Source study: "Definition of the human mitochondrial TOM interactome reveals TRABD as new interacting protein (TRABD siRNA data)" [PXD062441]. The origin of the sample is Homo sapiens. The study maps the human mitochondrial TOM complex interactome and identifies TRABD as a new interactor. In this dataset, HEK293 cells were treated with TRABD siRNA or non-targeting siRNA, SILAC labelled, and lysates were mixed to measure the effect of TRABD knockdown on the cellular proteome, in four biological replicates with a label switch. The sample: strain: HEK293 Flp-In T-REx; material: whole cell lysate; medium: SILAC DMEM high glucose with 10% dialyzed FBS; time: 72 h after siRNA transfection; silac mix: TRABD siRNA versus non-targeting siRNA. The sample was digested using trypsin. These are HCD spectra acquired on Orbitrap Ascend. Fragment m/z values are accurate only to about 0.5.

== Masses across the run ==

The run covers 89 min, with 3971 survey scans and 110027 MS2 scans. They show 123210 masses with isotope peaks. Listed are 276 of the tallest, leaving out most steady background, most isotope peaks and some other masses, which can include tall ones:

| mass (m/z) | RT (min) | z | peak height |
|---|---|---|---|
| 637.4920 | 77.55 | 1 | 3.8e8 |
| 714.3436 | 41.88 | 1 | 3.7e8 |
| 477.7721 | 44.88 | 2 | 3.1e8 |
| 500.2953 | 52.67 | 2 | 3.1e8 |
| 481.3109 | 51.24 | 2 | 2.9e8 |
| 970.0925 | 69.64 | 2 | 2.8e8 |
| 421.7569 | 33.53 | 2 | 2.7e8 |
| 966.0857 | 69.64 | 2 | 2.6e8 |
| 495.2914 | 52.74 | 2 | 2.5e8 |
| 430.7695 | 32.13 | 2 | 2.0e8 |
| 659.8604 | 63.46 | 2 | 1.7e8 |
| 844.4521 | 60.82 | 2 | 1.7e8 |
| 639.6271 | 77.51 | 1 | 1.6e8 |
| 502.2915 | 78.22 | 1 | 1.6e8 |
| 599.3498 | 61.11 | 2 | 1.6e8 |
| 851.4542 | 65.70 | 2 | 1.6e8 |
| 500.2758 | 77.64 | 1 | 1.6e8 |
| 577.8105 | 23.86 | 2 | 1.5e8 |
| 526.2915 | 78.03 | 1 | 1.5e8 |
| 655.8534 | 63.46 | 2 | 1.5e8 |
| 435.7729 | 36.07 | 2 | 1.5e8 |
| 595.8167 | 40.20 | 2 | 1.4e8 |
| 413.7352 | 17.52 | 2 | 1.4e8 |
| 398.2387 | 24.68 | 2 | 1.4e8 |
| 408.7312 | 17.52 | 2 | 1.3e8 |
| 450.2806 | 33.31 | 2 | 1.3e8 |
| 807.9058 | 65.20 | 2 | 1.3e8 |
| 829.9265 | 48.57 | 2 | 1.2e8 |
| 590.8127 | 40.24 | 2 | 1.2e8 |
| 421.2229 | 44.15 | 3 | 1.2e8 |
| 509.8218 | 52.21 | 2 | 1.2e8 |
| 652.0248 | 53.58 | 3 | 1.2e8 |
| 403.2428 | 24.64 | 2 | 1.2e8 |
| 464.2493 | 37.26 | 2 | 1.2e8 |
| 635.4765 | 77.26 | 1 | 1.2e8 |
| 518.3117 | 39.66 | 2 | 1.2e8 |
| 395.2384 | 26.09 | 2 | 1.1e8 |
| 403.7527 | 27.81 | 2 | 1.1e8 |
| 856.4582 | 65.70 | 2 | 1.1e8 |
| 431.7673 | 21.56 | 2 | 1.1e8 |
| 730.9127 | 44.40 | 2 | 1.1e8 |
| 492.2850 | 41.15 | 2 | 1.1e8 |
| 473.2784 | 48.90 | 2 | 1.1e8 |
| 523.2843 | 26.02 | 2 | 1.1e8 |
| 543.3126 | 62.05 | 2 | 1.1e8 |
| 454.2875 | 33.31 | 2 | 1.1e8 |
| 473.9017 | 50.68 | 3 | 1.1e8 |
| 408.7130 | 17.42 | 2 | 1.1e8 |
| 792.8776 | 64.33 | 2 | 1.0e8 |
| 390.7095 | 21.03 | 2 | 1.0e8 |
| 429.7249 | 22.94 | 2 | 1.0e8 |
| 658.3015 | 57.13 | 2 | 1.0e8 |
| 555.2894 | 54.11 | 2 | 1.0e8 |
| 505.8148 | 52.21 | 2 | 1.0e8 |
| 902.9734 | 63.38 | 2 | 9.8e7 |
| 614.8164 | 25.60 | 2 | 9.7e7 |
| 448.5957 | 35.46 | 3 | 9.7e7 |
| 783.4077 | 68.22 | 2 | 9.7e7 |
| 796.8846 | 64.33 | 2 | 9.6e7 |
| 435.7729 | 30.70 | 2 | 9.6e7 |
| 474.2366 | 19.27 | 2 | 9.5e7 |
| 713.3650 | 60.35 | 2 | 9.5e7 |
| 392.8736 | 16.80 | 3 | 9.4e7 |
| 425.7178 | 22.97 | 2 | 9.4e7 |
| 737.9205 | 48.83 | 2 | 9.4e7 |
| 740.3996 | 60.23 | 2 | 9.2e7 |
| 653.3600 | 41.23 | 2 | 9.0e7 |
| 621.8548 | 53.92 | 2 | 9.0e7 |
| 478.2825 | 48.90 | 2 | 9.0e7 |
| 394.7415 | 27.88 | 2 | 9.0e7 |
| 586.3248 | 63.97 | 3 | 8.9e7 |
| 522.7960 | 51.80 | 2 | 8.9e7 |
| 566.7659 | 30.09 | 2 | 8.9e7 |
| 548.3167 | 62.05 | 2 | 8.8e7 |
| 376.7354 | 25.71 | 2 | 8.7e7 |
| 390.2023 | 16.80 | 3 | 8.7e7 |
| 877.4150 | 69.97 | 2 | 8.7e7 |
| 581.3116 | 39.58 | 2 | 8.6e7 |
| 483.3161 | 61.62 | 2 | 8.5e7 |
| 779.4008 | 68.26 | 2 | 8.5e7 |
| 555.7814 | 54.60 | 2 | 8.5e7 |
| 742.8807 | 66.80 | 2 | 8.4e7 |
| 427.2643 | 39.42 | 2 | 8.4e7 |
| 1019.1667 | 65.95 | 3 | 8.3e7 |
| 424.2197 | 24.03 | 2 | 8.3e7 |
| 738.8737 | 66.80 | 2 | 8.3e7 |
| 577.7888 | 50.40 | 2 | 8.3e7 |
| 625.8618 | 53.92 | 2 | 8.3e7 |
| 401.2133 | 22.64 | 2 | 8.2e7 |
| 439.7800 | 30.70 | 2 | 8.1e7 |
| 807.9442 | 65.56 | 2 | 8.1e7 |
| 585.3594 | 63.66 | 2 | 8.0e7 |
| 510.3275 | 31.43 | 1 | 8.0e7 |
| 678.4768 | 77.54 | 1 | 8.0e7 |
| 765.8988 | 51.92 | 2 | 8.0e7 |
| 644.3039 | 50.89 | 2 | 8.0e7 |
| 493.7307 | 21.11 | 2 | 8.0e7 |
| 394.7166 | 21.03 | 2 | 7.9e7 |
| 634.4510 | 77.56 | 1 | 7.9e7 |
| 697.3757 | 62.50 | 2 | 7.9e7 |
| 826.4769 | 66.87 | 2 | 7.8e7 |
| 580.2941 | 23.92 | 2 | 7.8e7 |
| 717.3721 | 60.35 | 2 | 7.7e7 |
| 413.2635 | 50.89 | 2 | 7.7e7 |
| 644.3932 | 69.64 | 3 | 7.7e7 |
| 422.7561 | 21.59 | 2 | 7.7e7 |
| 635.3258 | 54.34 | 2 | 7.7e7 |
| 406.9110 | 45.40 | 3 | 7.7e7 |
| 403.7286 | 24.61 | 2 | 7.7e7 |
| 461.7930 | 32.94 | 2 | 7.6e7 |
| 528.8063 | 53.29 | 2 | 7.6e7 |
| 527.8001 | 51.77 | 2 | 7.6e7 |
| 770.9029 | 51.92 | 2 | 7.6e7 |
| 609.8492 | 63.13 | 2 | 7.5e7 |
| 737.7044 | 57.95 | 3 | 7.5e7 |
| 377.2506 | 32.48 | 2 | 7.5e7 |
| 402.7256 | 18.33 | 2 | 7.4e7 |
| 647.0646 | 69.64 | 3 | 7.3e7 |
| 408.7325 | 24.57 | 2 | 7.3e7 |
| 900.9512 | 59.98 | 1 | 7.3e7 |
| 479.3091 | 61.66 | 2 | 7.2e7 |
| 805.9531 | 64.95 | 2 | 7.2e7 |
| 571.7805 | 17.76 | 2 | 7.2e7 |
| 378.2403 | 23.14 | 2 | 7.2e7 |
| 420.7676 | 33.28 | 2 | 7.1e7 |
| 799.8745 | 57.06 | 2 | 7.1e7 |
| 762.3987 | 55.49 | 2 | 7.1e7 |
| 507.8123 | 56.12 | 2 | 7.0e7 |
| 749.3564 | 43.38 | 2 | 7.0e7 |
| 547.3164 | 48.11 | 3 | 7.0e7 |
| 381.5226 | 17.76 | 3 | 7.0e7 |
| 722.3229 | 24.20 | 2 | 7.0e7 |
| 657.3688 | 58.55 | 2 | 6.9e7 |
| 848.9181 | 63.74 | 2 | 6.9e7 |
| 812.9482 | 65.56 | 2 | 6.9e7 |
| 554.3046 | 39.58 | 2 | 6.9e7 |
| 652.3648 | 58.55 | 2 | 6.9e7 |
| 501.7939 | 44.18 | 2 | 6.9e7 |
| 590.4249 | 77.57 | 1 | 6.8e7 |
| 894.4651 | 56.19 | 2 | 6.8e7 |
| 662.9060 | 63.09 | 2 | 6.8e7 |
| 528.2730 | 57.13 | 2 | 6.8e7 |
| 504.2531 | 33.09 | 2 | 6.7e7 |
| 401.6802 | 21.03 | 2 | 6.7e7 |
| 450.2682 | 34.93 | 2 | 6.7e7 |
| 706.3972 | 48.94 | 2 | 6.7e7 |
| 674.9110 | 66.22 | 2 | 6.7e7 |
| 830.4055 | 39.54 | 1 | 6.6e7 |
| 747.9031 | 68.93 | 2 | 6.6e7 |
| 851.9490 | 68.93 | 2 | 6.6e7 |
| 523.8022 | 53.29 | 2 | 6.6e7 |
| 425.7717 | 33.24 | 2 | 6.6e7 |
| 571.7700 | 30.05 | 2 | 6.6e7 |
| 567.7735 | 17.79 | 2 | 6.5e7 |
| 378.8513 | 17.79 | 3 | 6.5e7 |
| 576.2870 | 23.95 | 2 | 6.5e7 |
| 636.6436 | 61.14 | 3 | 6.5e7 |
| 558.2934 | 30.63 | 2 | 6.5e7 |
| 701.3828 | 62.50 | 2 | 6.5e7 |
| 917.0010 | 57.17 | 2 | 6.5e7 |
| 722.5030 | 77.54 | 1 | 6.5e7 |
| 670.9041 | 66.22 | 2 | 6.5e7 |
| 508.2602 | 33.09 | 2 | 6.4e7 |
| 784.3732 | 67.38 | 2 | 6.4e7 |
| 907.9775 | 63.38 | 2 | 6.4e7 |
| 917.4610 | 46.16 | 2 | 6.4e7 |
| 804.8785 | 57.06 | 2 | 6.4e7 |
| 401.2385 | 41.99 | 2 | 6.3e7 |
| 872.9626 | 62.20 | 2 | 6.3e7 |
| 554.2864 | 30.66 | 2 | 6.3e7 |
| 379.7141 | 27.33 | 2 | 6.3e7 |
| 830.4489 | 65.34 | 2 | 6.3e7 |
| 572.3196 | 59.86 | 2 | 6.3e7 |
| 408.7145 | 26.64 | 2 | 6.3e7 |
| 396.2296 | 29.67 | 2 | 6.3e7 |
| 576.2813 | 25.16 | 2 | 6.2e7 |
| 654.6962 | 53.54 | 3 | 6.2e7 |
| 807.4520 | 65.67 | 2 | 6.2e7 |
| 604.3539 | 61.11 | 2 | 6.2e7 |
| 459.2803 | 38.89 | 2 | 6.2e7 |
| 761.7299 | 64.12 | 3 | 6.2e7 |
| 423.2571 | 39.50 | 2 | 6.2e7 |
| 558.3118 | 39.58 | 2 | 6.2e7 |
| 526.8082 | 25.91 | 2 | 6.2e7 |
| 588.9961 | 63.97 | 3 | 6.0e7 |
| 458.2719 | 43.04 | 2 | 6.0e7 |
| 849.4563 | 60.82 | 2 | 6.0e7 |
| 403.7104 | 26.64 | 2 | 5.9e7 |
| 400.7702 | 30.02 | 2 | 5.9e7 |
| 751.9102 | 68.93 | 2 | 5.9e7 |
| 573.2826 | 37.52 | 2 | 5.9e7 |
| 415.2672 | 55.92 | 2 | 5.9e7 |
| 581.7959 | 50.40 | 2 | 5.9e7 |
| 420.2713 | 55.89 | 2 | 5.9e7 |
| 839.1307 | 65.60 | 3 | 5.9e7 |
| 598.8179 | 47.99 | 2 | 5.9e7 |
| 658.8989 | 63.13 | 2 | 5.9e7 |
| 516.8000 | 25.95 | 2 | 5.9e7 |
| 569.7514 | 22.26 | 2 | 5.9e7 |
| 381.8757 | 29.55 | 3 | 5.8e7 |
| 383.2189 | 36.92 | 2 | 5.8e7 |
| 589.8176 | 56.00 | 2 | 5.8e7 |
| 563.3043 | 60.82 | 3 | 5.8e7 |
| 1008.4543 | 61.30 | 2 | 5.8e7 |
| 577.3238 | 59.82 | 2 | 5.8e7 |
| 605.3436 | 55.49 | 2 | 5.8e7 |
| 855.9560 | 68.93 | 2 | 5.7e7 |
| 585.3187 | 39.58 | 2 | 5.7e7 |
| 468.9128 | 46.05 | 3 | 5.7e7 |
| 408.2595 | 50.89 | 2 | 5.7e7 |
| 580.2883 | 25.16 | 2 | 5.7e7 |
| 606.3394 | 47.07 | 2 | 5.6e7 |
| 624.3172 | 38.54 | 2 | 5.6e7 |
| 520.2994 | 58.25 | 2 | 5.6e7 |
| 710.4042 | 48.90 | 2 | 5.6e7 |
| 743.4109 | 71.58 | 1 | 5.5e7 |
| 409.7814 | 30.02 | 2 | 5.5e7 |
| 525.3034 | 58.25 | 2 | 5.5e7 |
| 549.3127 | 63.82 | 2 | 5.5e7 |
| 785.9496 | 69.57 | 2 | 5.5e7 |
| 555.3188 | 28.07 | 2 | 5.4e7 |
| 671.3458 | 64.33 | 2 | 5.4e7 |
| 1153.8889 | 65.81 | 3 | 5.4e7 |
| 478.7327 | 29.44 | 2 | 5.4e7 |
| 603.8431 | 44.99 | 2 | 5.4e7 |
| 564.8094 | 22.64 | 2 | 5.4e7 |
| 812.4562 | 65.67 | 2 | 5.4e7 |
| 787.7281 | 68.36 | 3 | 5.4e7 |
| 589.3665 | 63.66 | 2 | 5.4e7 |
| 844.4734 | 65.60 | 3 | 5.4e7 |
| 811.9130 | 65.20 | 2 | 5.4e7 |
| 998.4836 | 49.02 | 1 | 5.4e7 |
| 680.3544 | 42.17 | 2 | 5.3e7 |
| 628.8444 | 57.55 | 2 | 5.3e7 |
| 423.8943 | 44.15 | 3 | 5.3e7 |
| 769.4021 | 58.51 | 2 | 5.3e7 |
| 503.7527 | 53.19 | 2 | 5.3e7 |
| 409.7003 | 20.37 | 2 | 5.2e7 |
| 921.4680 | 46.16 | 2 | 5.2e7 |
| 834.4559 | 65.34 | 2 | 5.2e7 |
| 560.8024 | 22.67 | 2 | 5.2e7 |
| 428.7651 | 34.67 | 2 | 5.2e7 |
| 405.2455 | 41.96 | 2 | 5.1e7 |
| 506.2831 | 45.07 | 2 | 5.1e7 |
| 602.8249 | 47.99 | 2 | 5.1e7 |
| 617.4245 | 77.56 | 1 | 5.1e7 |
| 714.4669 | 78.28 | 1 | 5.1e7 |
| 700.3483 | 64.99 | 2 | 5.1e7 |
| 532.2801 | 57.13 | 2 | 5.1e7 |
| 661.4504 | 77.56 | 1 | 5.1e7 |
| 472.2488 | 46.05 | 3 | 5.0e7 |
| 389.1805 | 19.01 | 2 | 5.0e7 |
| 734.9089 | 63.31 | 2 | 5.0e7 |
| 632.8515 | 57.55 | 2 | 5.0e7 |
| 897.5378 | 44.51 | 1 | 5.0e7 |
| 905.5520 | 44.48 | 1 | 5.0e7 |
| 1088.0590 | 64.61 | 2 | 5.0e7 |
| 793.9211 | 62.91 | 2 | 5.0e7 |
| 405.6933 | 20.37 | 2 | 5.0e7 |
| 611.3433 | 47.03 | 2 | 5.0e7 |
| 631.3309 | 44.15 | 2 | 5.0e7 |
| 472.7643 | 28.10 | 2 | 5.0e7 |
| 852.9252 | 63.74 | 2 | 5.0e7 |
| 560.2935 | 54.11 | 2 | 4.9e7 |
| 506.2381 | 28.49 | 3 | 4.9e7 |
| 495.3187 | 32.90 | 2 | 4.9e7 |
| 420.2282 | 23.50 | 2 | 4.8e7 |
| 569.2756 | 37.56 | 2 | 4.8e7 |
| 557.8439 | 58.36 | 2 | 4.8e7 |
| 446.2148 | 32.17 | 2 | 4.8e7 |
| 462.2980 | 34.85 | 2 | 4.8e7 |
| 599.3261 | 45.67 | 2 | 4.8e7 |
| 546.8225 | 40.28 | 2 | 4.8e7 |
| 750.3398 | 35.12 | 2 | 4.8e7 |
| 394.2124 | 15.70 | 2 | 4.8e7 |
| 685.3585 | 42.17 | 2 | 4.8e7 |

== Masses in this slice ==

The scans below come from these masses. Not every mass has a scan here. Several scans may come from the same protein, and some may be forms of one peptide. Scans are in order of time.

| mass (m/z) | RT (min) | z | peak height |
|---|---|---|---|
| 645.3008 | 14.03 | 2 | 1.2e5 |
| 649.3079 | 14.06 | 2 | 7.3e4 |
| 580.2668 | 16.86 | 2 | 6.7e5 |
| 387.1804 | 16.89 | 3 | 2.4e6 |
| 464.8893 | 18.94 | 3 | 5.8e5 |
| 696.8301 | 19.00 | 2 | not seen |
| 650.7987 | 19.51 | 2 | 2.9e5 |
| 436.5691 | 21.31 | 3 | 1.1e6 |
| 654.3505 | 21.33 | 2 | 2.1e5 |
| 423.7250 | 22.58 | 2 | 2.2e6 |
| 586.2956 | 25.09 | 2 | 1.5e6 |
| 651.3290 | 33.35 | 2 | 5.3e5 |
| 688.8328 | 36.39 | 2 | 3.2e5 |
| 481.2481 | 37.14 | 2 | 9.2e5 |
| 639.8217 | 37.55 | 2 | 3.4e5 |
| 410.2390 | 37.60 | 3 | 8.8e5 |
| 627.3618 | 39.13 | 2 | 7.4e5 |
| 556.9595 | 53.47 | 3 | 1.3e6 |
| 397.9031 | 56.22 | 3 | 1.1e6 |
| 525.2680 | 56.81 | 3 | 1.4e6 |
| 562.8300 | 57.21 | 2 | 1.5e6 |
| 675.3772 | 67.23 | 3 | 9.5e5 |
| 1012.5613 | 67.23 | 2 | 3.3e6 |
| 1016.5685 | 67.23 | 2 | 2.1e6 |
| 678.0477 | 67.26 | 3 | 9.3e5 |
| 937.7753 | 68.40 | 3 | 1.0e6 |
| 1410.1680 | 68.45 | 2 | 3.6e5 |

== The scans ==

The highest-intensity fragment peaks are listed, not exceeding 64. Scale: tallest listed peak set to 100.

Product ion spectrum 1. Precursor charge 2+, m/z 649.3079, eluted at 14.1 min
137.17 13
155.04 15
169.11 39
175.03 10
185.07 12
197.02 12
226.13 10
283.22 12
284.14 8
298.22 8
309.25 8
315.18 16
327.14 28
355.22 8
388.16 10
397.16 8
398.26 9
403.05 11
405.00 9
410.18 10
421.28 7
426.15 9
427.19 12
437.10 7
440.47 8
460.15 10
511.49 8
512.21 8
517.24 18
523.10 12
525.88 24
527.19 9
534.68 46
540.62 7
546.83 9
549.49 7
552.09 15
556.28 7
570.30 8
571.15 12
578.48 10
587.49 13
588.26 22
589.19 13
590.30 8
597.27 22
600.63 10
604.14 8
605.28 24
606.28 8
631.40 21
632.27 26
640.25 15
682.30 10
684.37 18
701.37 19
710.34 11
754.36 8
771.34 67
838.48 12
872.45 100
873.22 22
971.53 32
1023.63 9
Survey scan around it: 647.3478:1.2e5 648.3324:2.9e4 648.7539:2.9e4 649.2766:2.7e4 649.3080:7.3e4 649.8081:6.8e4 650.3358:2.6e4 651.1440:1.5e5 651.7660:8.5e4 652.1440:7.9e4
Marked peaks: {"y2": 283.22, "y4": 427.19, "y5": 556.28, "y6": 684.37, "y7": 771.34, "y8": 872.45, "y9": 971.53, "y10++": 534.68, "b4": 327.14, "b5": 426.15, "b6": 527.19, "y1-H2O": 137.17, "y4-NH3": 410.18, "y7-NH3": 754.36, "b4-H2O": 309.25, "a5": 398.26, "b2-H2O or y1": 155.04, "p-H2O++": 640.25}
Top hit: DGGPVTSQESGQK[Label:13C(6)15N(2)]
Est. probability: 99%
Protein: Fanconi anemia group D2 protein (FANCD2, Q9BXW9)

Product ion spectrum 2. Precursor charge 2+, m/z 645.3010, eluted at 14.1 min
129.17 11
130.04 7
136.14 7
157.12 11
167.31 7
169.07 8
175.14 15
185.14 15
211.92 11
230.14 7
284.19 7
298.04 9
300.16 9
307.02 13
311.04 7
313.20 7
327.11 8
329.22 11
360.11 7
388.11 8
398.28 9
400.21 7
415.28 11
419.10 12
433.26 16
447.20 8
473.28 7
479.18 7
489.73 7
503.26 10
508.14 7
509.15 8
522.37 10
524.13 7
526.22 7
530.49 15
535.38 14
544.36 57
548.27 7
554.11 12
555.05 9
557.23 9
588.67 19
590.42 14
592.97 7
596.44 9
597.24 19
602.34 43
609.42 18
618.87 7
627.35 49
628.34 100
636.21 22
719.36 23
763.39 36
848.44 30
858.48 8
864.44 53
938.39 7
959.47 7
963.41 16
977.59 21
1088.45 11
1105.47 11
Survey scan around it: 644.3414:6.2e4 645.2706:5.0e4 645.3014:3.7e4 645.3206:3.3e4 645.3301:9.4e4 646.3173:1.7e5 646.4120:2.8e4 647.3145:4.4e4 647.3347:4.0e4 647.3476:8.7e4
Compared with scan 1, this peptide measures about 8.01 Da lighter. Shared peaks include that scan's b4. Moved by the same mass: that scan's y4 to 419.10, y5 to 548.27, y7 to 763.39, y8 to 864.44, y9 to 963.41.
Marked peaks: {"y4": 419.10, "y5": 548.27, "y7": 763.39, "y8": 864.44, "y9": 963.41, "b3": 230.14, "b4": 327.11, "y1-H2O": 129.17, "y9-H2O++": 473.28, "b3-H2O": 211.92, "b6-H2O": 509.15, "a5": 398.28, "p-H2O++": 636.21}
Top hit: DGGPVTSQESGQK
Est. probability: 99%
Protein: Fanconi anemia group D2 protein (FANCD2, Q9BXW9)

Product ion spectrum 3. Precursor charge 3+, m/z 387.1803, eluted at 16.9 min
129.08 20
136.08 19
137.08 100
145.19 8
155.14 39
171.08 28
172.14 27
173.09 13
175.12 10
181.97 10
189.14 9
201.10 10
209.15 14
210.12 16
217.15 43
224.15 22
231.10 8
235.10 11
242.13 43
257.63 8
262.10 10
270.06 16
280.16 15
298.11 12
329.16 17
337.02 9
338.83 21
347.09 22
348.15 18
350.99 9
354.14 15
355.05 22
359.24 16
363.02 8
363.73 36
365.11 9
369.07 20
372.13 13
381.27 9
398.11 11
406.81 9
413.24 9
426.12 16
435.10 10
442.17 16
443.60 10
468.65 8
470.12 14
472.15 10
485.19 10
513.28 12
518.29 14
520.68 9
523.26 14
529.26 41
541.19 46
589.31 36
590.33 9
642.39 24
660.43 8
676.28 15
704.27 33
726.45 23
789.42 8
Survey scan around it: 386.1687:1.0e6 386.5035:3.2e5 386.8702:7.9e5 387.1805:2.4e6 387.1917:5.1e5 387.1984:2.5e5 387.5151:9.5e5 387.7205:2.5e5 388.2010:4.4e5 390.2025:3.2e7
Marked peaks: {"y1": 155.14, "y2": 242.13, "y4": 518.29, "y5": 589.31, "y6": 726.45, "y6++": 363.73, "y8++": 472.15, "b2": 217.15, "y1-H2O": 137.08, "y2-H2O": 224.15, "a2": 189.14, "immonium Y": 136.08, "y5 iso1": 590.33}
Top hit: TDGC[Carbamidomethyl]HAYLSK[Label:13C(6)15N(2)]
Est. probability: 99%
Protein: Adenylyl cyclase-associated protein 1 (CAP1, Q01518)

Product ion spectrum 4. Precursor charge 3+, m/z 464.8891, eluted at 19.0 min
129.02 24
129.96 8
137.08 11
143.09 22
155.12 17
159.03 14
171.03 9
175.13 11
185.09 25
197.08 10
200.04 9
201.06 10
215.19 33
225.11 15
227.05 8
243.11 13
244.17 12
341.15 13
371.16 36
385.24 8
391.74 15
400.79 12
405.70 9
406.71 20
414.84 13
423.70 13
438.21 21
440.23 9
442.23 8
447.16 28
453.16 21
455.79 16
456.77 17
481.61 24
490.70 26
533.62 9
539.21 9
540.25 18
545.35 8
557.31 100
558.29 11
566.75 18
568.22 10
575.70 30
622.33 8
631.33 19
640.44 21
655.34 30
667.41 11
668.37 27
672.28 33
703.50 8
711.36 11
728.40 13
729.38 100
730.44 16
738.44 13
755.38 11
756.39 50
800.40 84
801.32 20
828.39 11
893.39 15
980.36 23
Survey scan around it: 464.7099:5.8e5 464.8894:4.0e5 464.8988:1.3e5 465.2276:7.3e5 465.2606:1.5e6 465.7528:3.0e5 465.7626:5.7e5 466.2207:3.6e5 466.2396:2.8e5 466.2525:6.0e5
Marked peaks: {"y1": 185.09, "y3": 453.16, "y3++": 227.05, "y4": 568.22, "y5": 655.34, "y6": 756.39, "y7": 893.39, "y7++": 447.16, "y8": 980.36, "y8++": 490.70, "y9++": 540.25, "y10++": 575.70, "y11++": 640.44, "b2": 243.11, "b7": 738.44, "b2-H2O": 225.11, "a2": 215.19, "a4": 385.24}
Top hit: LEAVSHTSDMHR[Label:13C(6)15N(4)]
Est. probability: 99%
Protein: Adenylyl cyclase-associated protein 1 (CAP1, Q01518)

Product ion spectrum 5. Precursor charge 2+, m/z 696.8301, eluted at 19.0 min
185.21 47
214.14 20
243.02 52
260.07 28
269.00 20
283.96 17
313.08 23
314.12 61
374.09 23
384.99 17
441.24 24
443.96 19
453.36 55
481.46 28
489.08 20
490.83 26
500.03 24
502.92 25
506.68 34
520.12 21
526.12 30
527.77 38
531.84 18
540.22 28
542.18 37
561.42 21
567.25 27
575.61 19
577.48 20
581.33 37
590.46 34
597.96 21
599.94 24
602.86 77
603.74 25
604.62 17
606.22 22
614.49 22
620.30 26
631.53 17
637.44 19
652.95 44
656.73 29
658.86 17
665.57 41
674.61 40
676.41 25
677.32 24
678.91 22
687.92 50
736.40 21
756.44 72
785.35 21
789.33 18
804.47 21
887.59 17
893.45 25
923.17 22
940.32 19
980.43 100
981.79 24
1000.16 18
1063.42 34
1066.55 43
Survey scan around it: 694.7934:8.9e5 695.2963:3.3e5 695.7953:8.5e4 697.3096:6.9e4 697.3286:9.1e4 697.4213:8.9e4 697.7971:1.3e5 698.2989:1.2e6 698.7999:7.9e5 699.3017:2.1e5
The same neutral mass as scan 4, in a different charge state and at about the same time. The peaks in common include scan 4's b2, y1, y3, y6, y7, y8 and y8++.
Marked peaks: {"y1": 185.21, "y3": 453.36, "y6": 756.44, "y7": 893.45, "y8": 980.43, "y8++": 490.83, "b2": 243.02, "b3": 314.12, "b6": 637.44, "b9": 940.32, "p-H2O++": 687.92}
Top hit: LEAVSHTSDMHR[Label:13C(6)15N(4)]
Est. probability: 99%
Protein: Adenylyl cyclase-associated protein 1 (CAP1, Q01518)

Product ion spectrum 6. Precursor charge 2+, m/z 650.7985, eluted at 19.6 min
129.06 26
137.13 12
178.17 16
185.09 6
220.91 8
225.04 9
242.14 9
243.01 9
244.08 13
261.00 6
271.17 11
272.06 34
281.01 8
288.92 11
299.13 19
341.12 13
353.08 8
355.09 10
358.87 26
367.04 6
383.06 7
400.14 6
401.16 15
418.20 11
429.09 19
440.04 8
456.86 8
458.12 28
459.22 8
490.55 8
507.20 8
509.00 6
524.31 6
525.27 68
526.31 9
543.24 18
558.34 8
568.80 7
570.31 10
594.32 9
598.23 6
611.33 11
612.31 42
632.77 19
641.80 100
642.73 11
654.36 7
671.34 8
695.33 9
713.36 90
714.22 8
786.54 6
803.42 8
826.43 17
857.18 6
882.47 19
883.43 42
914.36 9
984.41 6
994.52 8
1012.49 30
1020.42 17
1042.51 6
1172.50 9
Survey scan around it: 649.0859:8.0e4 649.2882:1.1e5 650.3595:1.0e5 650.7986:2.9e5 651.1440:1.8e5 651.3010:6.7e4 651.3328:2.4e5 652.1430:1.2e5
Marked peaks: {"y2": 242.14, "y3": 299.13, "y5": 525.27, "y6": 612.31, "y7": 713.36, "y8": 826.43, "y9": 883.43, "y10": 1012.49, "y11": 1172.50, "b3": 418.20, "y1-H2O": 137.13, "y2-NH3": 225.04, "y6-H2O": 594.32, "y7-H2O": 695.33, "y10-H2O": 994.52, "b2-H2O": 271.17, "b2-NH3": 272.06, "b3-H2O": 400.14, "b3-NH3": 401.16, "b4-NH3": 458.12, "b5-H2O": 570.31, "b6-H2O": 671.34, "b9-H2O": 984.41, "b10-NH3": 1042.51, "a2": 261.00, "y5-H2O or y10++": 507.20, "p-H2O++": 641.80, "b4-NH3 iso1": 459.22, "y5 iso1": 526.31, "y7 iso1": 714.22}
Top hit: QC[Carbamidomethyl]EGITSPEGSK[Label:13C(6)15N(2)]
Est. probability: 99%
Protein: Protein phosphatase methylesterase 1 (PPME1, Q9Y570)

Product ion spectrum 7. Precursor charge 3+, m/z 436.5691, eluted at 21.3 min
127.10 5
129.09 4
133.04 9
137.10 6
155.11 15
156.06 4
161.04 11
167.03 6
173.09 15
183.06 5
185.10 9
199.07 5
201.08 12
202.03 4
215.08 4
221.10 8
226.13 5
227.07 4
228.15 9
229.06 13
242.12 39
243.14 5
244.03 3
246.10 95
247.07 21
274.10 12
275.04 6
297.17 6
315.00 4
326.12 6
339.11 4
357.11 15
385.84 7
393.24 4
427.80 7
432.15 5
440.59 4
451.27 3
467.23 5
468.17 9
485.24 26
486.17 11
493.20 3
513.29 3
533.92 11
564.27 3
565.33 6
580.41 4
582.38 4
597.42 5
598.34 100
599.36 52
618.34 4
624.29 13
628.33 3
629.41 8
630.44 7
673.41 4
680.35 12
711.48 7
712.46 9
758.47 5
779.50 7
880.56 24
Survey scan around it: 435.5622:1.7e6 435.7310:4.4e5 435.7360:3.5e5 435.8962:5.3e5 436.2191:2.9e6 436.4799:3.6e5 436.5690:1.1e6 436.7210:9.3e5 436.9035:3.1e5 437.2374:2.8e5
Marked peaks: {"y1": 155.11, "y3": 451.27, "y4": 565.33, "y5": 680.35, "y6": 779.50, "y7": 880.56, "b2": 228.15, "b6": 628.33, "b3-H2O": 297.17}
Top hit: INSITVDNC[Carbamidomethyl]K[Label:13C(6)15N(2)]K[Label:13C(6)15N(2)]
Est. probability: 90%
Protein: Adenylyl cyclase-associated protein 1 (CAP1, Q01518)

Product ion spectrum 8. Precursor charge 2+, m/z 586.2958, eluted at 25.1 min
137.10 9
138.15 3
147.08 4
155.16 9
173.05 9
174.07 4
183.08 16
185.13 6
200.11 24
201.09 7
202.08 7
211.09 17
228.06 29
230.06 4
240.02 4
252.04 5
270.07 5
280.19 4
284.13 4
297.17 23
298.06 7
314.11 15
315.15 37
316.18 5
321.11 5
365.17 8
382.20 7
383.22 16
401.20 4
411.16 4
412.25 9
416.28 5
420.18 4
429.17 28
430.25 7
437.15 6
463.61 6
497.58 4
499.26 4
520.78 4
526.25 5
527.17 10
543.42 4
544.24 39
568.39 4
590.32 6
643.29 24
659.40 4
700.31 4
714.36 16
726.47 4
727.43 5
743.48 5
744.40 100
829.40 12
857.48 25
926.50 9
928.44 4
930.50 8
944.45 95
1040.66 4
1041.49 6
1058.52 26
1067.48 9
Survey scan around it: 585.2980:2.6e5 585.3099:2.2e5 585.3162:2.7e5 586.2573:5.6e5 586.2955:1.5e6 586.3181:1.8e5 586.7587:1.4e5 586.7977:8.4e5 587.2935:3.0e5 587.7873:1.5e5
Relative to scan 7, this peptide measures about 136.11 Da lighter. Shared peaks include that scan's b2 and y1. Moved by the same mass: scan 7's y4 to 429.17 (y3 here), y5 to 544.24 (y4 here), y6 to 643.29 (y5 here), y7 to 744.40 (y6 here).
Marked peaks: {"y1": 155.16, "y3": 429.17, "y4": 544.24, "y5": 643.29, "y6": 744.40, "y8": 944.45, "y9": 1058.52, "b2": 228.06, "b7": 743.48, "y1-H2O": 137.10, "y3-NH3": 412.25, "y4-H2O": 526.25, "y4-NH3": 527.17, "y8-H2O": 926.50, "y9-NH3": 1041.49, "b2-NH3": 211.09, "a2": 200.11, "a8": 829.40, "b3-H2O or y2-H2O": 297.17, "y2 or b3": 315.15, "y7 or b8": 857.48, "y3 iso1": 430.25}
Top hit: INSITVDNC[Carbamidomethyl]K[Label:13C(6)15N(2)]
Est. probability: 99%
Protein: Adenylyl cyclase-associated protein 1 (CAP1, Q01518)

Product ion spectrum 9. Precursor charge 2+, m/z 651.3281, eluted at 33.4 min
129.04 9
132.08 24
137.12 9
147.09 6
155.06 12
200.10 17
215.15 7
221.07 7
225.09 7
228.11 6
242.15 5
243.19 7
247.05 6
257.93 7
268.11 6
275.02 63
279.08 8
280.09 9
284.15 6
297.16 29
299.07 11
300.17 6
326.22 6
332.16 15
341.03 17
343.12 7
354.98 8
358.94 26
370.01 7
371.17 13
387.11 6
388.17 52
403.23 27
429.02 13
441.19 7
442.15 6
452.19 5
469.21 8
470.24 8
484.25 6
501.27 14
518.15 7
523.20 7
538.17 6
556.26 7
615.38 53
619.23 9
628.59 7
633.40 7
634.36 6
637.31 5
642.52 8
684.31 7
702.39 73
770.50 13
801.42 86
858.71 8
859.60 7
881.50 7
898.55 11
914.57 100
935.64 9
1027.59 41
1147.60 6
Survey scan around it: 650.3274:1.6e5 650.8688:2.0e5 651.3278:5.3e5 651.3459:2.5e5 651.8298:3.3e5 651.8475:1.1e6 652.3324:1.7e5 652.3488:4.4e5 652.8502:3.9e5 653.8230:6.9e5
Marked peaks: {"y1": 147.09, "y4": 332.16, "y5": 403.23, "y7": 615.38, "y8": 702.39, "y9": 801.42, "y10": 914.57, "y11": 1027.59, "b2": 275.02, "b3": 388.17, "b4": 501.27, "y1-H2O": 129.04, "y2-H2O": 200.10, "y8-H2O": 684.31, "b2-NH3": 257.93, "b3-NH3": 371.17, "b4-NH3": 484.25, "b8-H2O": 881.50, "a2": 247.05, "p-H2O++": 642.52}
Top hit: NC[Carbamidomethyl]IIVSPDAGGAK
Est. probability: 99%
Protein: Ribose-phosphate pyrophosphokinase 2 (PRPS2, P11908) (or a close relative)

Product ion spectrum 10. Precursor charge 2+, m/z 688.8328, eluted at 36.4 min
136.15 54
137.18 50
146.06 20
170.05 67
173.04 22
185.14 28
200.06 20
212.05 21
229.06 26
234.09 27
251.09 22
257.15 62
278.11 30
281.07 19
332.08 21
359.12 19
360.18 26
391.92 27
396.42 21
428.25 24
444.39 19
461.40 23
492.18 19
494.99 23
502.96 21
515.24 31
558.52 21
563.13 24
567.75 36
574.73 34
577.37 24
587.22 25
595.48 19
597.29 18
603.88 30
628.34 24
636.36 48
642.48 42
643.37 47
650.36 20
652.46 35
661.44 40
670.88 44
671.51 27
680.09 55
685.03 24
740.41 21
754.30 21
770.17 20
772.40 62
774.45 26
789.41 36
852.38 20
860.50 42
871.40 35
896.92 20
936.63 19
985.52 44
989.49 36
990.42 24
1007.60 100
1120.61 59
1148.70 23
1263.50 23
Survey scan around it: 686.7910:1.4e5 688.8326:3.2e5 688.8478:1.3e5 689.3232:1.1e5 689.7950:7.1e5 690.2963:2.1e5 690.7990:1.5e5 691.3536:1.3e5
Marked peaks: {"y3": 428.25, "y4": 515.24, "y5": 643.37, "y6": 772.40, "y7": 871.40, "y8": 985.52, "y9": 1148.70, "y9++": 574.73, "y10": 1263.50, "b2": 229.06, "b5-H2O": 587.22, "p-H2O++": 680.09, "immonium Y": 136.15}
Top hit: IDYNVEQSC[Carbamidomethyl]IK[Label:13C(6)15N(2)]
Est. probability: 99%
Protein: Syntaxin-16 (STX16, O14662)

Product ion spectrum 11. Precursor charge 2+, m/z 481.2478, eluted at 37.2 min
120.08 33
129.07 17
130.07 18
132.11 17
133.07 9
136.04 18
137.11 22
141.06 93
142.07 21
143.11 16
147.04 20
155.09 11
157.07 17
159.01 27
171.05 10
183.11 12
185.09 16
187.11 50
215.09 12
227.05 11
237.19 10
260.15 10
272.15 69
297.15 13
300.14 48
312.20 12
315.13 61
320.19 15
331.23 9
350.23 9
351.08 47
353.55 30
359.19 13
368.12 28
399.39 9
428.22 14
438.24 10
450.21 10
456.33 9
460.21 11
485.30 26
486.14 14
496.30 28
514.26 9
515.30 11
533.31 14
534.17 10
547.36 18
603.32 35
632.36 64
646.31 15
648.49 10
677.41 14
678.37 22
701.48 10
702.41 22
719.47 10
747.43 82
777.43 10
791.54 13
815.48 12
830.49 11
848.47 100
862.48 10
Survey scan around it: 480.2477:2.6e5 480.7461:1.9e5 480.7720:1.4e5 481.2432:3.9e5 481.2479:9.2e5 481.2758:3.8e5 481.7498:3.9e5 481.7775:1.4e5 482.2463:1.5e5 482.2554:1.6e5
Marked peaks: {"y1": 155.09, "y2": 315.13, "y3": 428.22, "y4": 485.30, "y5": 632.36, "y6": 747.43, "y7": 848.47, "b2": 215.09, "y1-H2O": 137.11, "y2-H2O": 297.15, "b3-H2O": 312.20, "a2": 187.11, "immonium F": 120.08}
Top hit: ITDFGLC[Carbamidomethyl]K[Label:13C(6)15N(2)]
Est. probability: 50%
Other possibilities: LTDFGLC[Carbamidomethyl]K[Label:13C(6)15N(2)] (prob. 50%)
The sequence fits with Ile and with Leu.
Protein: RAC-beta serine/threonine-protein kinase (AKT2, P31751) (or a close relative)

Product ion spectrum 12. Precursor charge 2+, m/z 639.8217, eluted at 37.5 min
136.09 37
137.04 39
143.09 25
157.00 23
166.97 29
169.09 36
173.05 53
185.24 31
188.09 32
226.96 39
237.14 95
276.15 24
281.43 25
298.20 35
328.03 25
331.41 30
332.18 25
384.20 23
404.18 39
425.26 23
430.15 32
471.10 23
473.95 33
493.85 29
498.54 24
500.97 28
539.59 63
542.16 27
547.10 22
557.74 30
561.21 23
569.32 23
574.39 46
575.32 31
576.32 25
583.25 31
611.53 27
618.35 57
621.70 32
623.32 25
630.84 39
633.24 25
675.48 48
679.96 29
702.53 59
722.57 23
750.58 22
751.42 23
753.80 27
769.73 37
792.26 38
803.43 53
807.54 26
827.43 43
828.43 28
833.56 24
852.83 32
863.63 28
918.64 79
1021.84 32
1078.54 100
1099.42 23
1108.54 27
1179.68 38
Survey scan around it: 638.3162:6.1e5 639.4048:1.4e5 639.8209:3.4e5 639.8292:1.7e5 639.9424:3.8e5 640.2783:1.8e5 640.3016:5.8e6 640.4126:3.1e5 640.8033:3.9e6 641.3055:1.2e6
Marked peaks: {"y1": 185.24, "y2": 298.20, "y4": 574.39, "y5": 675.48, "y6": 803.43, "y7": 918.64, "y8": 1078.54, "y9": 1179.68, "a2": 173.05, "p-H2O++": 630.84, "immonium Y": 136.09}
Top hit: VTC[Carbamidomethyl]DQTYLLR[Label:13C(6)15N(4)]
Est. probability: 99%
Protein: LanC-like protein 2 (LANCL2, Q9NS86)

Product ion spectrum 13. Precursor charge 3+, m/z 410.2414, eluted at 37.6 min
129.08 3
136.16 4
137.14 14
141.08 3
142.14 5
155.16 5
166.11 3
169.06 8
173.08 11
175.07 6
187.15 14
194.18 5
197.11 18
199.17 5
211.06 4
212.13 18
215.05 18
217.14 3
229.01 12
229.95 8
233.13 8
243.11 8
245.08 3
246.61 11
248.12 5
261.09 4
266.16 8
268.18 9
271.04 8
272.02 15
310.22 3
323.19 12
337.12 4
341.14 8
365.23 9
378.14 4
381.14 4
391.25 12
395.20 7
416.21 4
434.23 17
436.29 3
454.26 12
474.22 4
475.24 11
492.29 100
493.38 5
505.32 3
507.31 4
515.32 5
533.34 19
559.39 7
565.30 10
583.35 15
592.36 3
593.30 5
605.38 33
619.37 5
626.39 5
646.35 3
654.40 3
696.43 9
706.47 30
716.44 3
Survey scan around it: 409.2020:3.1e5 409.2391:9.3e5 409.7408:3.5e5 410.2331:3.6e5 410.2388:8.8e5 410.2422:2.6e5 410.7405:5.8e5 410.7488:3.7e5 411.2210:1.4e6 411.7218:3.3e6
Marked peaks: {"y1": 155.16, "y2": 212.13, "y3": 341.14, "y4": 454.26, "y5": 583.35, "y6": 696.43, "b2": 266.16, "b4": 434.23, "b5": 533.34, "b6": 646.35, "y1-H2O": 137.14, "y2-H2O": 194.18, "y3-H2O": 323.19, "y5-H2O": 565.30, "b2-H2O": 248.12, "b4-H2O": 416.21, "b5-H2O": 515.32}
Top hit: K[Label:13C(6)15N(2)]EPAVLELEGK[Label:13C(6)15N(2)]
Est. probability: 99%
Protein: Adenylyl cyclase-associated protein 1 (CAP1, Q01518)

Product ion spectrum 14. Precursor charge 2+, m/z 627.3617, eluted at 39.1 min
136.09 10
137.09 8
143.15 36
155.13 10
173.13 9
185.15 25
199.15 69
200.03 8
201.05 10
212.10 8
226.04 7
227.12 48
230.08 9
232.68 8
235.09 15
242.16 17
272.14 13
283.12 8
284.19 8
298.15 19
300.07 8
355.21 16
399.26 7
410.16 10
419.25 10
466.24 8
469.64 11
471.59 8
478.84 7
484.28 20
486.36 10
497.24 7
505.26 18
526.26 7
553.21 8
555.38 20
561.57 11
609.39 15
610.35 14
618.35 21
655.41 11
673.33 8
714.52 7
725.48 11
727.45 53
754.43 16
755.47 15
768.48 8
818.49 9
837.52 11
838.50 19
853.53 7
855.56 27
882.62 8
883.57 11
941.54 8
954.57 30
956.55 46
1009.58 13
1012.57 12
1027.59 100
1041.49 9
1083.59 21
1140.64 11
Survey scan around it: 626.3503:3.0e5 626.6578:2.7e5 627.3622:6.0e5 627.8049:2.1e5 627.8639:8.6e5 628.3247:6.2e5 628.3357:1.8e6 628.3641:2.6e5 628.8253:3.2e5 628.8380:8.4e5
Marked peaks: {"y1": 155.13, "y2": 242.16, "y3": 355.21, "y4": 484.28, "y5": 555.38, "y7": 727.45, "y8": 855.56, "y9": 956.55, "y9++": 478.84, "y10": 1027.59, "y11": 1140.64, "b2": 227.12, "b3": 298.15, "b4": 399.26, "b10": 1012.57, "y4-H2O": 466.24, "y6-NH3": 609.39, "y8-H2O": 837.52, "y8-NH3": 838.50, "y10-H2O": 1009.58, "a2": 199.15, "p-H2O++": 618.35}
Top hit: LLATQTAAELSK[Label:13C(6)15N(2)]
Est. probability: 99%
Protein: Isoform 2 of NADH dehydrogenase [ubiquinone] flavoprotein 3, mitochondrial (NDUFV3, P56181-2)

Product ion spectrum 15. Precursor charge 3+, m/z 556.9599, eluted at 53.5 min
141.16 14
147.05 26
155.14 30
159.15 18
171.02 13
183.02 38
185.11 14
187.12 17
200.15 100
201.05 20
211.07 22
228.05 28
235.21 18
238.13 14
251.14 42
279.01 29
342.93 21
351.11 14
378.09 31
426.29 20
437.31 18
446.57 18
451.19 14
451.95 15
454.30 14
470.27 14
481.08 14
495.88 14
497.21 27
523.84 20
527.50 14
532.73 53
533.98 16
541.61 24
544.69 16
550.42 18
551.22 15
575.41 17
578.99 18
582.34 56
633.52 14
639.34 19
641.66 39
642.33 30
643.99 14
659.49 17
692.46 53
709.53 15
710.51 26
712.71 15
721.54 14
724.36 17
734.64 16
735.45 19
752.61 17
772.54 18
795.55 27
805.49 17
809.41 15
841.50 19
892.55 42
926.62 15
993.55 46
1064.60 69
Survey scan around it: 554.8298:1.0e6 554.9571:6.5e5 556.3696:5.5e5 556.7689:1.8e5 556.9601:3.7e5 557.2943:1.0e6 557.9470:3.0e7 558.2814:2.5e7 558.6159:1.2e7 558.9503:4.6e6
Marked peaks: {"y1": 155.14, "y4": 426.29, "y6": 692.46, "y7": 805.49, "y8": 892.55, "y9": 993.55, "y9++": 497.21, "y10": 1064.60, "y10++": 532.73, "y11++": 582.34, "y13++": 721.54, "b2": 228.05, "y2-H2O": 238.13, "a2": 200.15}
Top hit: NLDYVATSIHEAVTK[Label:13C(6)15N(2)]
Est. probability: 99%
Protein: Aspartate aminotransferase, cytoplasmic (GOT1, P17174)

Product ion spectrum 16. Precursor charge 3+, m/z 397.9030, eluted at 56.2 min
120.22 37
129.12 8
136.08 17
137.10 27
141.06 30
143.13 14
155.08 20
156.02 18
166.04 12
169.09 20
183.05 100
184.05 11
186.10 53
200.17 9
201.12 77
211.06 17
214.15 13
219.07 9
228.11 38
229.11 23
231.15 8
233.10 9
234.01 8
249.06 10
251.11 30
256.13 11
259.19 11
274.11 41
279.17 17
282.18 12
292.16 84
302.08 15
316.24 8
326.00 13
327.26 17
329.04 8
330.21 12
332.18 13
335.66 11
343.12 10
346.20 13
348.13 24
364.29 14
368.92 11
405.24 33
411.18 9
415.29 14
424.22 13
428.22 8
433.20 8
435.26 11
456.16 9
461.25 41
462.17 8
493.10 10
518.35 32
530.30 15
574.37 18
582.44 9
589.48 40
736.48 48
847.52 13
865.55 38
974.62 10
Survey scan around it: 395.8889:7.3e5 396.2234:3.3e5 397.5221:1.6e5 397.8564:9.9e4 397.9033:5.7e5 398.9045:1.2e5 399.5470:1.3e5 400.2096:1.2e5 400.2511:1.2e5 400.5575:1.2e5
Marked peaks: {"y1": 155.08, "y2": 292.16, "y3": 405.24, "y4": 518.35, "y5": 589.48, "y6": 736.48, "y6++": 368.92, "y7": 865.55, "y7++": 433.20, "b2": 228.11, "b3": 327.26, "b4": 456.16, "b5++": 302.08, "y1-H2O": 137.10, "y2-H2O": 274.11, "y7-H2O": 847.52, "a2": 200.17, "a4": 428.22, "immonium F": 120.22}
Top hit: LNVEFALIHK[Label:13C(6)15N(2)]
Est. probability: 99%
Protein: Ribose-phosphate pyrophosphokinase 2 (PRPS2, P11908)

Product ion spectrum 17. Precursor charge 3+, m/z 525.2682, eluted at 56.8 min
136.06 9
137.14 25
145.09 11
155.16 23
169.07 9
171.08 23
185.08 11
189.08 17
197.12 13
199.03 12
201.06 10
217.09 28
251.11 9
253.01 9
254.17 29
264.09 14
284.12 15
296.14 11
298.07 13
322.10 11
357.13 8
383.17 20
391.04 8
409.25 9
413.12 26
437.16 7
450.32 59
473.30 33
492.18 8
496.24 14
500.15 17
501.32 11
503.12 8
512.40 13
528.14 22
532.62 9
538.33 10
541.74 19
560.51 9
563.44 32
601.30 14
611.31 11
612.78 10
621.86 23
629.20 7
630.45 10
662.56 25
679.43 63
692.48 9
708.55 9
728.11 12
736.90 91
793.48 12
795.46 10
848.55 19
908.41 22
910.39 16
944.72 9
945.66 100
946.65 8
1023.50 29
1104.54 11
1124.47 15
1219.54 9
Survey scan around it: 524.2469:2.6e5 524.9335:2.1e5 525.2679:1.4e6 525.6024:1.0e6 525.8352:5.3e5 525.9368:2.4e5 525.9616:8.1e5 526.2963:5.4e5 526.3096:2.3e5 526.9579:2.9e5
Marked peaks: {"y1": 155.16, "y2": 254.17, "y4": 450.32, "y5": 563.44, "y6": 662.56, "y7": 848.55, "y8": 945.66, "y8++": 473.30, "y9++": 541.74, "y10++": 621.86, "y11++": 679.43, "y12++": 736.90, "b2": 217.09, "b4": 492.18, "b5": 629.20, "b9": 1124.47, "b10++": 611.31, "y1-H2O": 137.14, "b2-H2O": 199.03, "a2": 189.08, "y8 iso1": 946.65}
Top hit: TDDC[Carbamidomethyl]HPWVLPVVK[Label:13C(6)15N(2)]
Est. probability: 99%
Protein: Aspartate aminotransferase, cytoplasmic (GOT1, P17174)

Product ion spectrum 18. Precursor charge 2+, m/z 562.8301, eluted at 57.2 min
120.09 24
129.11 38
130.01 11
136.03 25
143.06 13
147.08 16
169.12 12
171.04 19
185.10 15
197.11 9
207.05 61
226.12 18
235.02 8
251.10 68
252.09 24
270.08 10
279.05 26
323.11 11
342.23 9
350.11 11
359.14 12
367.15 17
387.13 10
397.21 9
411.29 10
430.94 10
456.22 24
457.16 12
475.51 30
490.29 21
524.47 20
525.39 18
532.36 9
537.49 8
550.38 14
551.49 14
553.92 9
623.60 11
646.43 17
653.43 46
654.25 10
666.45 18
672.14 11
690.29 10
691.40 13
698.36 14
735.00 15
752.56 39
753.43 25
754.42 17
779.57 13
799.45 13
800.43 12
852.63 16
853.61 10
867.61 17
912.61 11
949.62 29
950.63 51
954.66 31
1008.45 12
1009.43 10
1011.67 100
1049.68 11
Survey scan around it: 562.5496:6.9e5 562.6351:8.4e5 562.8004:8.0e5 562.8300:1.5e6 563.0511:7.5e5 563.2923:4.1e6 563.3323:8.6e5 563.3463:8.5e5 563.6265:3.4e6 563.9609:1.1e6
Marked peaks: {"y1": 185.10, "y3": 411.29, "y4": 524.47, "y5": 653.43, "y6": 752.56, "y7": 867.61, "y8": 954.66, "y9": 1011.67, "p-H2O++": 553.92, "y5 iso1": 654.25}
Top hit: IGSDVELLLR[Label:13C(6)15N(4)]
Est. probability: 99%
Protein: Complex III assembly factor LYRM7 (LYRM7, Q5U5X0)

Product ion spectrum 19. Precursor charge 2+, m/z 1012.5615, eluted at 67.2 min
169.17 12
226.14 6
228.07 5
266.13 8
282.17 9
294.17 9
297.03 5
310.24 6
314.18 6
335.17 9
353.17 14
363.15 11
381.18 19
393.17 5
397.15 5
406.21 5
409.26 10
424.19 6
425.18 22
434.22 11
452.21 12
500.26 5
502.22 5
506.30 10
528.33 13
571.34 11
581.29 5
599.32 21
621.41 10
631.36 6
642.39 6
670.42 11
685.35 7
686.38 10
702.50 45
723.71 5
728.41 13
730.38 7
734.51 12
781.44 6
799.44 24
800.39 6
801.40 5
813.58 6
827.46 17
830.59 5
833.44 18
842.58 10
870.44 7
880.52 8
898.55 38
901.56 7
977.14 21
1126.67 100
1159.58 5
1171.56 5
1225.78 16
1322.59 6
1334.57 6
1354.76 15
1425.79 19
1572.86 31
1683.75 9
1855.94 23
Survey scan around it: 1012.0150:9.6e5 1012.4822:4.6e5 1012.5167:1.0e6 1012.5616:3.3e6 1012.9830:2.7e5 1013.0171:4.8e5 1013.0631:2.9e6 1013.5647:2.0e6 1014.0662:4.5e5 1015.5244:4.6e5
Marked peaks: {"y2": 294.17, "y3": 393.17, "y4": 506.30, "y6": 702.50, "y7": 830.59, "y8": 901.56, "y10": 1126.67, "y11": 1225.78, "y12": 1354.76, "y13": 1425.79, "y14": 1572.86, "y17": 1855.94, "y18++": 977.14, "b2": 169.17, "b3": 266.13, "b4": 353.17, "b5": 452.21, "b6": 599.32, "b7": 670.42, "b8": 799.44, "b9": 898.55, "b13": 1322.59, "y6-NH3": 685.35, "y7-NH3": 813.58, "y15-H2O++": 827.46, "b4-H2O": 335.17, "b5-H2O": 434.22, "b6-H2O": 581.29, "b8-H2O": 781.44, "a5": 424.19, "a6": 571.34, "a7": 642.39, "a9": 870.44, "b8 iso1": 800.39}
Top hit: APPSVFAEVPQAQPVLVFK
Est. probability: 99%
Protein: Aspartate aminotransferase, cytoplasmic (GOT1, P17174)

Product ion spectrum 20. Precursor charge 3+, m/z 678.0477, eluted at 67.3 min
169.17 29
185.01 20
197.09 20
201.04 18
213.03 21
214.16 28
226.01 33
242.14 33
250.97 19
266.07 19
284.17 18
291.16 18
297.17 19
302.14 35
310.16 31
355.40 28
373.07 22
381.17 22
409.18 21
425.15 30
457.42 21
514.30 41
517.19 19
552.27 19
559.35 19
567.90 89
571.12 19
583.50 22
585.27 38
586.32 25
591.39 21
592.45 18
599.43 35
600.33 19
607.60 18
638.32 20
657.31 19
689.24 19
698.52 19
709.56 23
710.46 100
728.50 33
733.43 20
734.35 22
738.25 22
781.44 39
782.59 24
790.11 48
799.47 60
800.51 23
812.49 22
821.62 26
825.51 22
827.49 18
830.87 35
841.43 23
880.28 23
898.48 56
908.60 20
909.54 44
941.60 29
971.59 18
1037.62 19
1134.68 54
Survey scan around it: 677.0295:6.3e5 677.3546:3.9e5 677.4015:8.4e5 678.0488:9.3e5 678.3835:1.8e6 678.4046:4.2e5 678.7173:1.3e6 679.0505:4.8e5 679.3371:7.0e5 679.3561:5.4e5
Compared with scan 19, the neutral mass is about 8.01 Da heavier. Shared peaks include scan 19's b2, b3, b6, b8 and b9. Shifted by that mass: scan 19's y2 to 302.14, y4 to 514.30, y6 to 710.46, y8 to 909.54, y10 to 1134.68.
Marked peaks: {"y2": 302.14, "y4": 514.30, "y6": 710.46, "y8": 909.54, "y9": 1037.62, "y10": 1134.68, "y10++": 567.90, "b2": 169.17, "b3": 266.07, "b6": 599.43, "b8": 799.47, "b9": 898.48, "y2-H2O": 284.17, "b8 iso1": 800.51}
Top hit: APPSVFAEVPQAQPVLVFK[Label:13C(6)15N(2)]
Est. probability: 99%
Protein: Aspartate aminotransferase, cytoplasmic (GOT1, P17174)

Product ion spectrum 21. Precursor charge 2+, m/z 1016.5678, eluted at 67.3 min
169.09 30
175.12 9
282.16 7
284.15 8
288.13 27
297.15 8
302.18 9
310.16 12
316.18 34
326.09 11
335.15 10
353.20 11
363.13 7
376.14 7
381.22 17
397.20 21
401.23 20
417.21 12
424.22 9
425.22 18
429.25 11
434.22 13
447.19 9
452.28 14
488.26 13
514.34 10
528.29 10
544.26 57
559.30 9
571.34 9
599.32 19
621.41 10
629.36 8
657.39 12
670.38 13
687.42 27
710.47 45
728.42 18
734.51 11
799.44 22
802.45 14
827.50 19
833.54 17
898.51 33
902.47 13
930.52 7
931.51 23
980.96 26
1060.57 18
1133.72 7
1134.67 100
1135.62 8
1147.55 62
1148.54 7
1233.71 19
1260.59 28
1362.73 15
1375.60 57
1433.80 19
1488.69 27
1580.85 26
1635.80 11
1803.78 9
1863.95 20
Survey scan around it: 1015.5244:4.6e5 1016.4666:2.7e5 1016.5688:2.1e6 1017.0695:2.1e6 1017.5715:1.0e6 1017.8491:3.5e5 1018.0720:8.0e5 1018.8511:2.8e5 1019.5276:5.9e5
The same neutral mass as scan 20, at another charge and at about the same time. Recurring here: that scan's b2, b6, b8, b9, y2, y4, y6 and y10.
Marked peaks: {"y2": 302.18, "y3": 401.23, "y4": 514.34, "y6": 710.47, "y10": 1134.67, "y11": 1233.71, "y12": 1362.73, "y13": 1433.80, "y14": 1580.85, "y17": 1863.95, "y18++": 980.96, "b2": 169.09, "b4": 353.20, "b5": 452.28, "b6": 599.32, "b7": 670.38, "b8": 799.44, "b9": 898.51, "y2-H2O": 284.15, "b4-H2O": 335.15, "b5-H2O": 434.22, "a5": 424.22, "a6": 571.34, "y10 iso1": 1135.62}
Top hit: APPSVFAEVPQAQPVLVFK[Label:13C(6)15N(2)]
Est. probability: 99%
Protein: Aspartate aminotransferase, cytoplasmic (GOT1, P17174)

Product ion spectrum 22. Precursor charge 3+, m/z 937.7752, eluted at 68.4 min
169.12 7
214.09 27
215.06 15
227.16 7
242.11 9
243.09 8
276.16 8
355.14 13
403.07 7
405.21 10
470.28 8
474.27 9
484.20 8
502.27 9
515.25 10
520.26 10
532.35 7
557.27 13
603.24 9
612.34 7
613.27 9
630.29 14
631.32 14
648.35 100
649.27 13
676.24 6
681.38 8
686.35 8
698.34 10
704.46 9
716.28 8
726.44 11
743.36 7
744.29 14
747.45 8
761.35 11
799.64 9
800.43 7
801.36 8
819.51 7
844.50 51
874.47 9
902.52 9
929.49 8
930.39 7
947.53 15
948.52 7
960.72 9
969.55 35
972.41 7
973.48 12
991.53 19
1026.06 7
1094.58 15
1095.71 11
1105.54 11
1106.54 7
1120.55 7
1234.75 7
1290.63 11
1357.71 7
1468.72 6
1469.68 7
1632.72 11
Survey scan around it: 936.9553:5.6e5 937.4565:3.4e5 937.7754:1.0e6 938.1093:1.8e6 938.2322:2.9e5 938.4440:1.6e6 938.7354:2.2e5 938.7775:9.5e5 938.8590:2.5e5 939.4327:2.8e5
Marked peaks: {"y5": 648.35, "y6": 747.45, "y7": 844.50, "y8": 991.53, "y9": 1120.55, "y10": 1234.75, "y17++": 969.55, "y18++": 1026.06, "b7": 761.35, "b8": 874.47, "b14++": 716.28, "y3-NH3": 405.21, "y8-H2O": 973.48, "b7-H2O": 743.36, "b7-NH3": 744.29, "y5 iso1": 649.27}
Top hit: SSEMNVLIPTEGGDFNEFPVPEQFK
Est. probability: 90%
Protein: Adenylyl cyclase-associated protein 1 (CAP1, Q01518)

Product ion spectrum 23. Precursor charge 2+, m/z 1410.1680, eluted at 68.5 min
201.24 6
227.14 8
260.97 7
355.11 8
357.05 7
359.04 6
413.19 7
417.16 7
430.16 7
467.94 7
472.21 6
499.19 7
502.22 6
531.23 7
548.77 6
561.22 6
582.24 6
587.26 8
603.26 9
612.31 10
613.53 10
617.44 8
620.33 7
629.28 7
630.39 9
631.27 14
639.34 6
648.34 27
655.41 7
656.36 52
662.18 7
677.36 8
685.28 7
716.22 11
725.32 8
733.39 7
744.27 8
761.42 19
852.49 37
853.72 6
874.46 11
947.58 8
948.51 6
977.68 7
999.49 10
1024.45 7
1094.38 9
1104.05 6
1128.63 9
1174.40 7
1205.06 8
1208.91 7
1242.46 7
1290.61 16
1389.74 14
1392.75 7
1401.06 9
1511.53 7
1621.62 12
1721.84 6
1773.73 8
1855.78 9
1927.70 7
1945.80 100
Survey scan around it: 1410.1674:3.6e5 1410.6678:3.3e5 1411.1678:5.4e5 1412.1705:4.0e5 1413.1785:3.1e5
Relative to scan 22, this peptide measures about 8.02 Da heavier. Shared peaks include scan 22's b7 and b8. Shifted by that mass: that scan's y5 to 656.36, y7 to 852.49, y8 to 999.49, y9 to 1128.63.
Marked peaks: {"y3": 430.16, "y5": 656.36, "y7": 852.49, "y8": 999.49, "y9": 1128.63, "y11": 1389.74, "y17": 1945.80, "b6": 648.34, "b7": 761.42, "b8": 874.46, "y3-NH3": 413.19, "y5-NH3": 639.34, "b4-H2O": 417.16, "b5-H2O": 531.23, "b6-H2O": 630.39, "b6-NH3": 631.27, "b7-NH3": 744.27, "a6": 620.33, "a7": 733.39, "p-H2O++": 1401.06}
Top hit: SSEMNVLIPTEGGDFNEFPVPEQFK[Label:13C(6)15N(2)]
Est. probability: 90%
Protein: Adenylyl cyclase-associated protein 1 (CAP1, Q01518)

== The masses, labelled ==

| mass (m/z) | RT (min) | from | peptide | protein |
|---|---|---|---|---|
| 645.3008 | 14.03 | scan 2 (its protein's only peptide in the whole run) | DGGPVTSQESGQK | FANCD2 (rests on one peptide) |
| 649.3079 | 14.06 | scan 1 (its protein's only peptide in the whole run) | DGGPVTSQESGQK[Label:13C(6)15N(2)] | FANCD2 (rests on one peptide) |
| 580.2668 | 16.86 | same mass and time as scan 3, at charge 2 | TDGC[Carbamidomethyl]HAYLSK[Label:13C(6)15N(2)] | CAP1 |
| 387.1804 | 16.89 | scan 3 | TDGC[Carbamidomethyl]HAYLSK[Label:13C(6)15N(2)] | CAP1 |
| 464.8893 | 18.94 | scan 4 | LEAVSHTSDMHR[Label:13C(6)15N(4)] | CAP1 |
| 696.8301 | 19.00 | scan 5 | LEAVSHTSDMHR[Label:13C(6)15N(4)] | CAP1 |
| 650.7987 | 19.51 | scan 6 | QC[Carbamidomethyl]EGITSPEGSK[Label:13C(6)15N(2)] | PPME1 |
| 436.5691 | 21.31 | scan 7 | INSITVDNC[Carbamidomethyl]K[Label:13C(6)15N(2)]K[Label:13C(6)15N(2)] | CAP1 |
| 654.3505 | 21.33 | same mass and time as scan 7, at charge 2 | INSITVDNC[Carbamidomethyl]K[Label:13C(6)15N(2)]K[Label:13C(6)15N(2)] | CAP1 |
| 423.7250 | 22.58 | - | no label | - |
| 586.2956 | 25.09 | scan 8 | INSITVDNC[Carbamidomethyl]K[Label:13C(6)15N(2)] | CAP1 |
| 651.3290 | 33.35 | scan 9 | NC[Carbamidomethyl]IIVSPDAGGAK | PRPS2 (or a close relative) |
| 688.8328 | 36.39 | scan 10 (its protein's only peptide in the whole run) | IDYNVEQSC[Carbamidomethyl]IK[Label:13C(6)15N(2)] | STX16 (rests on one peptide) |
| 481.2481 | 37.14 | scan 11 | ITDFGLC[Carbamidomethyl]K[Label:13C(6)15N(2)] (I or L uncertain) | AKT2 (or a close relative) |
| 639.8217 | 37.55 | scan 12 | VTC[Carbamidomethyl]DQTYLLR[Label:13C(6)15N(4)] | LANCL2 |
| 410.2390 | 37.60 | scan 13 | K[Label:13C(6)15N(2)]EPAVLELEGK[Label:13C(6)15N(2)] | CAP1 |
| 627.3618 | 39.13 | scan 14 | LLATQTAAELSK[Label:13C(6)15N(2)] | NDUFV3 |
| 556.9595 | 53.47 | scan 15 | NLDYVATSIHEAVTK[Label:13C(6)15N(2)] | GOT1 |
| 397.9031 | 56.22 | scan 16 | LNVEFALIHK[Label:13C(6)15N(2)] | PRPS2 |
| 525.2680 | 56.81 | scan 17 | TDDC[Carbamidomethyl]HPWVLPVVK[Label:13C(6)15N(2)] | GOT1 |
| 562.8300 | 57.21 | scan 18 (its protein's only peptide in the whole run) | IGSDVELLLR[Label:13C(6)15N(4)] | LYRM7 (rests on one peptide) |
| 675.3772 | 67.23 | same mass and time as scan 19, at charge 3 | APPSVFAEVPQAQPVLVFK | GOT1 |
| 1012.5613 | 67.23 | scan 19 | APPSVFAEVPQAQPVLVFK | GOT1 |
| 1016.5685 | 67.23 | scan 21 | APPSVFAEVPQAQPVLVFK[Label:13C(6)15N(2)] | GOT1 |
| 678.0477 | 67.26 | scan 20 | APPSVFAEVPQAQPVLVFK[Label:13C(6)15N(2)] | GOT1 |
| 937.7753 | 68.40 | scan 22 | SSEMNVLIPTEGGDFNEFPVPEQFK | CAP1 |
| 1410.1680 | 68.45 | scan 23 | SSEMNVLIPTEGGDFNEFPVPEQFK[Label:13C(6)15N(2)] | CAP1 |

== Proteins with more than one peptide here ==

- Scans 3, 4, 5, 7, 8, 13, 22 and 23: 6 peptides of Adenylyl cyclase-associated protein 1 (CAP1, Q01518). These scans cover residues 18-29, 317-327, 367-377, 413-422 and 434-458 of its 475 residues.
- Scans 9 and 16: 2 peptides of Ribose-phosphate pyrophosphokinase 2 (PRPS2, P11908). These scans cover residues 164-176 and 185-194 of its 318 residues. 1 of the peptides could also come from a close relative.
- Scans 15, 17, 19, 20 and 21: 3 peptides of Aspartate aminotransferase, cytoplasmic (GOT1, P17174). These scans cover residues 2-20, 43-55 and 397-411 of its 413 residues.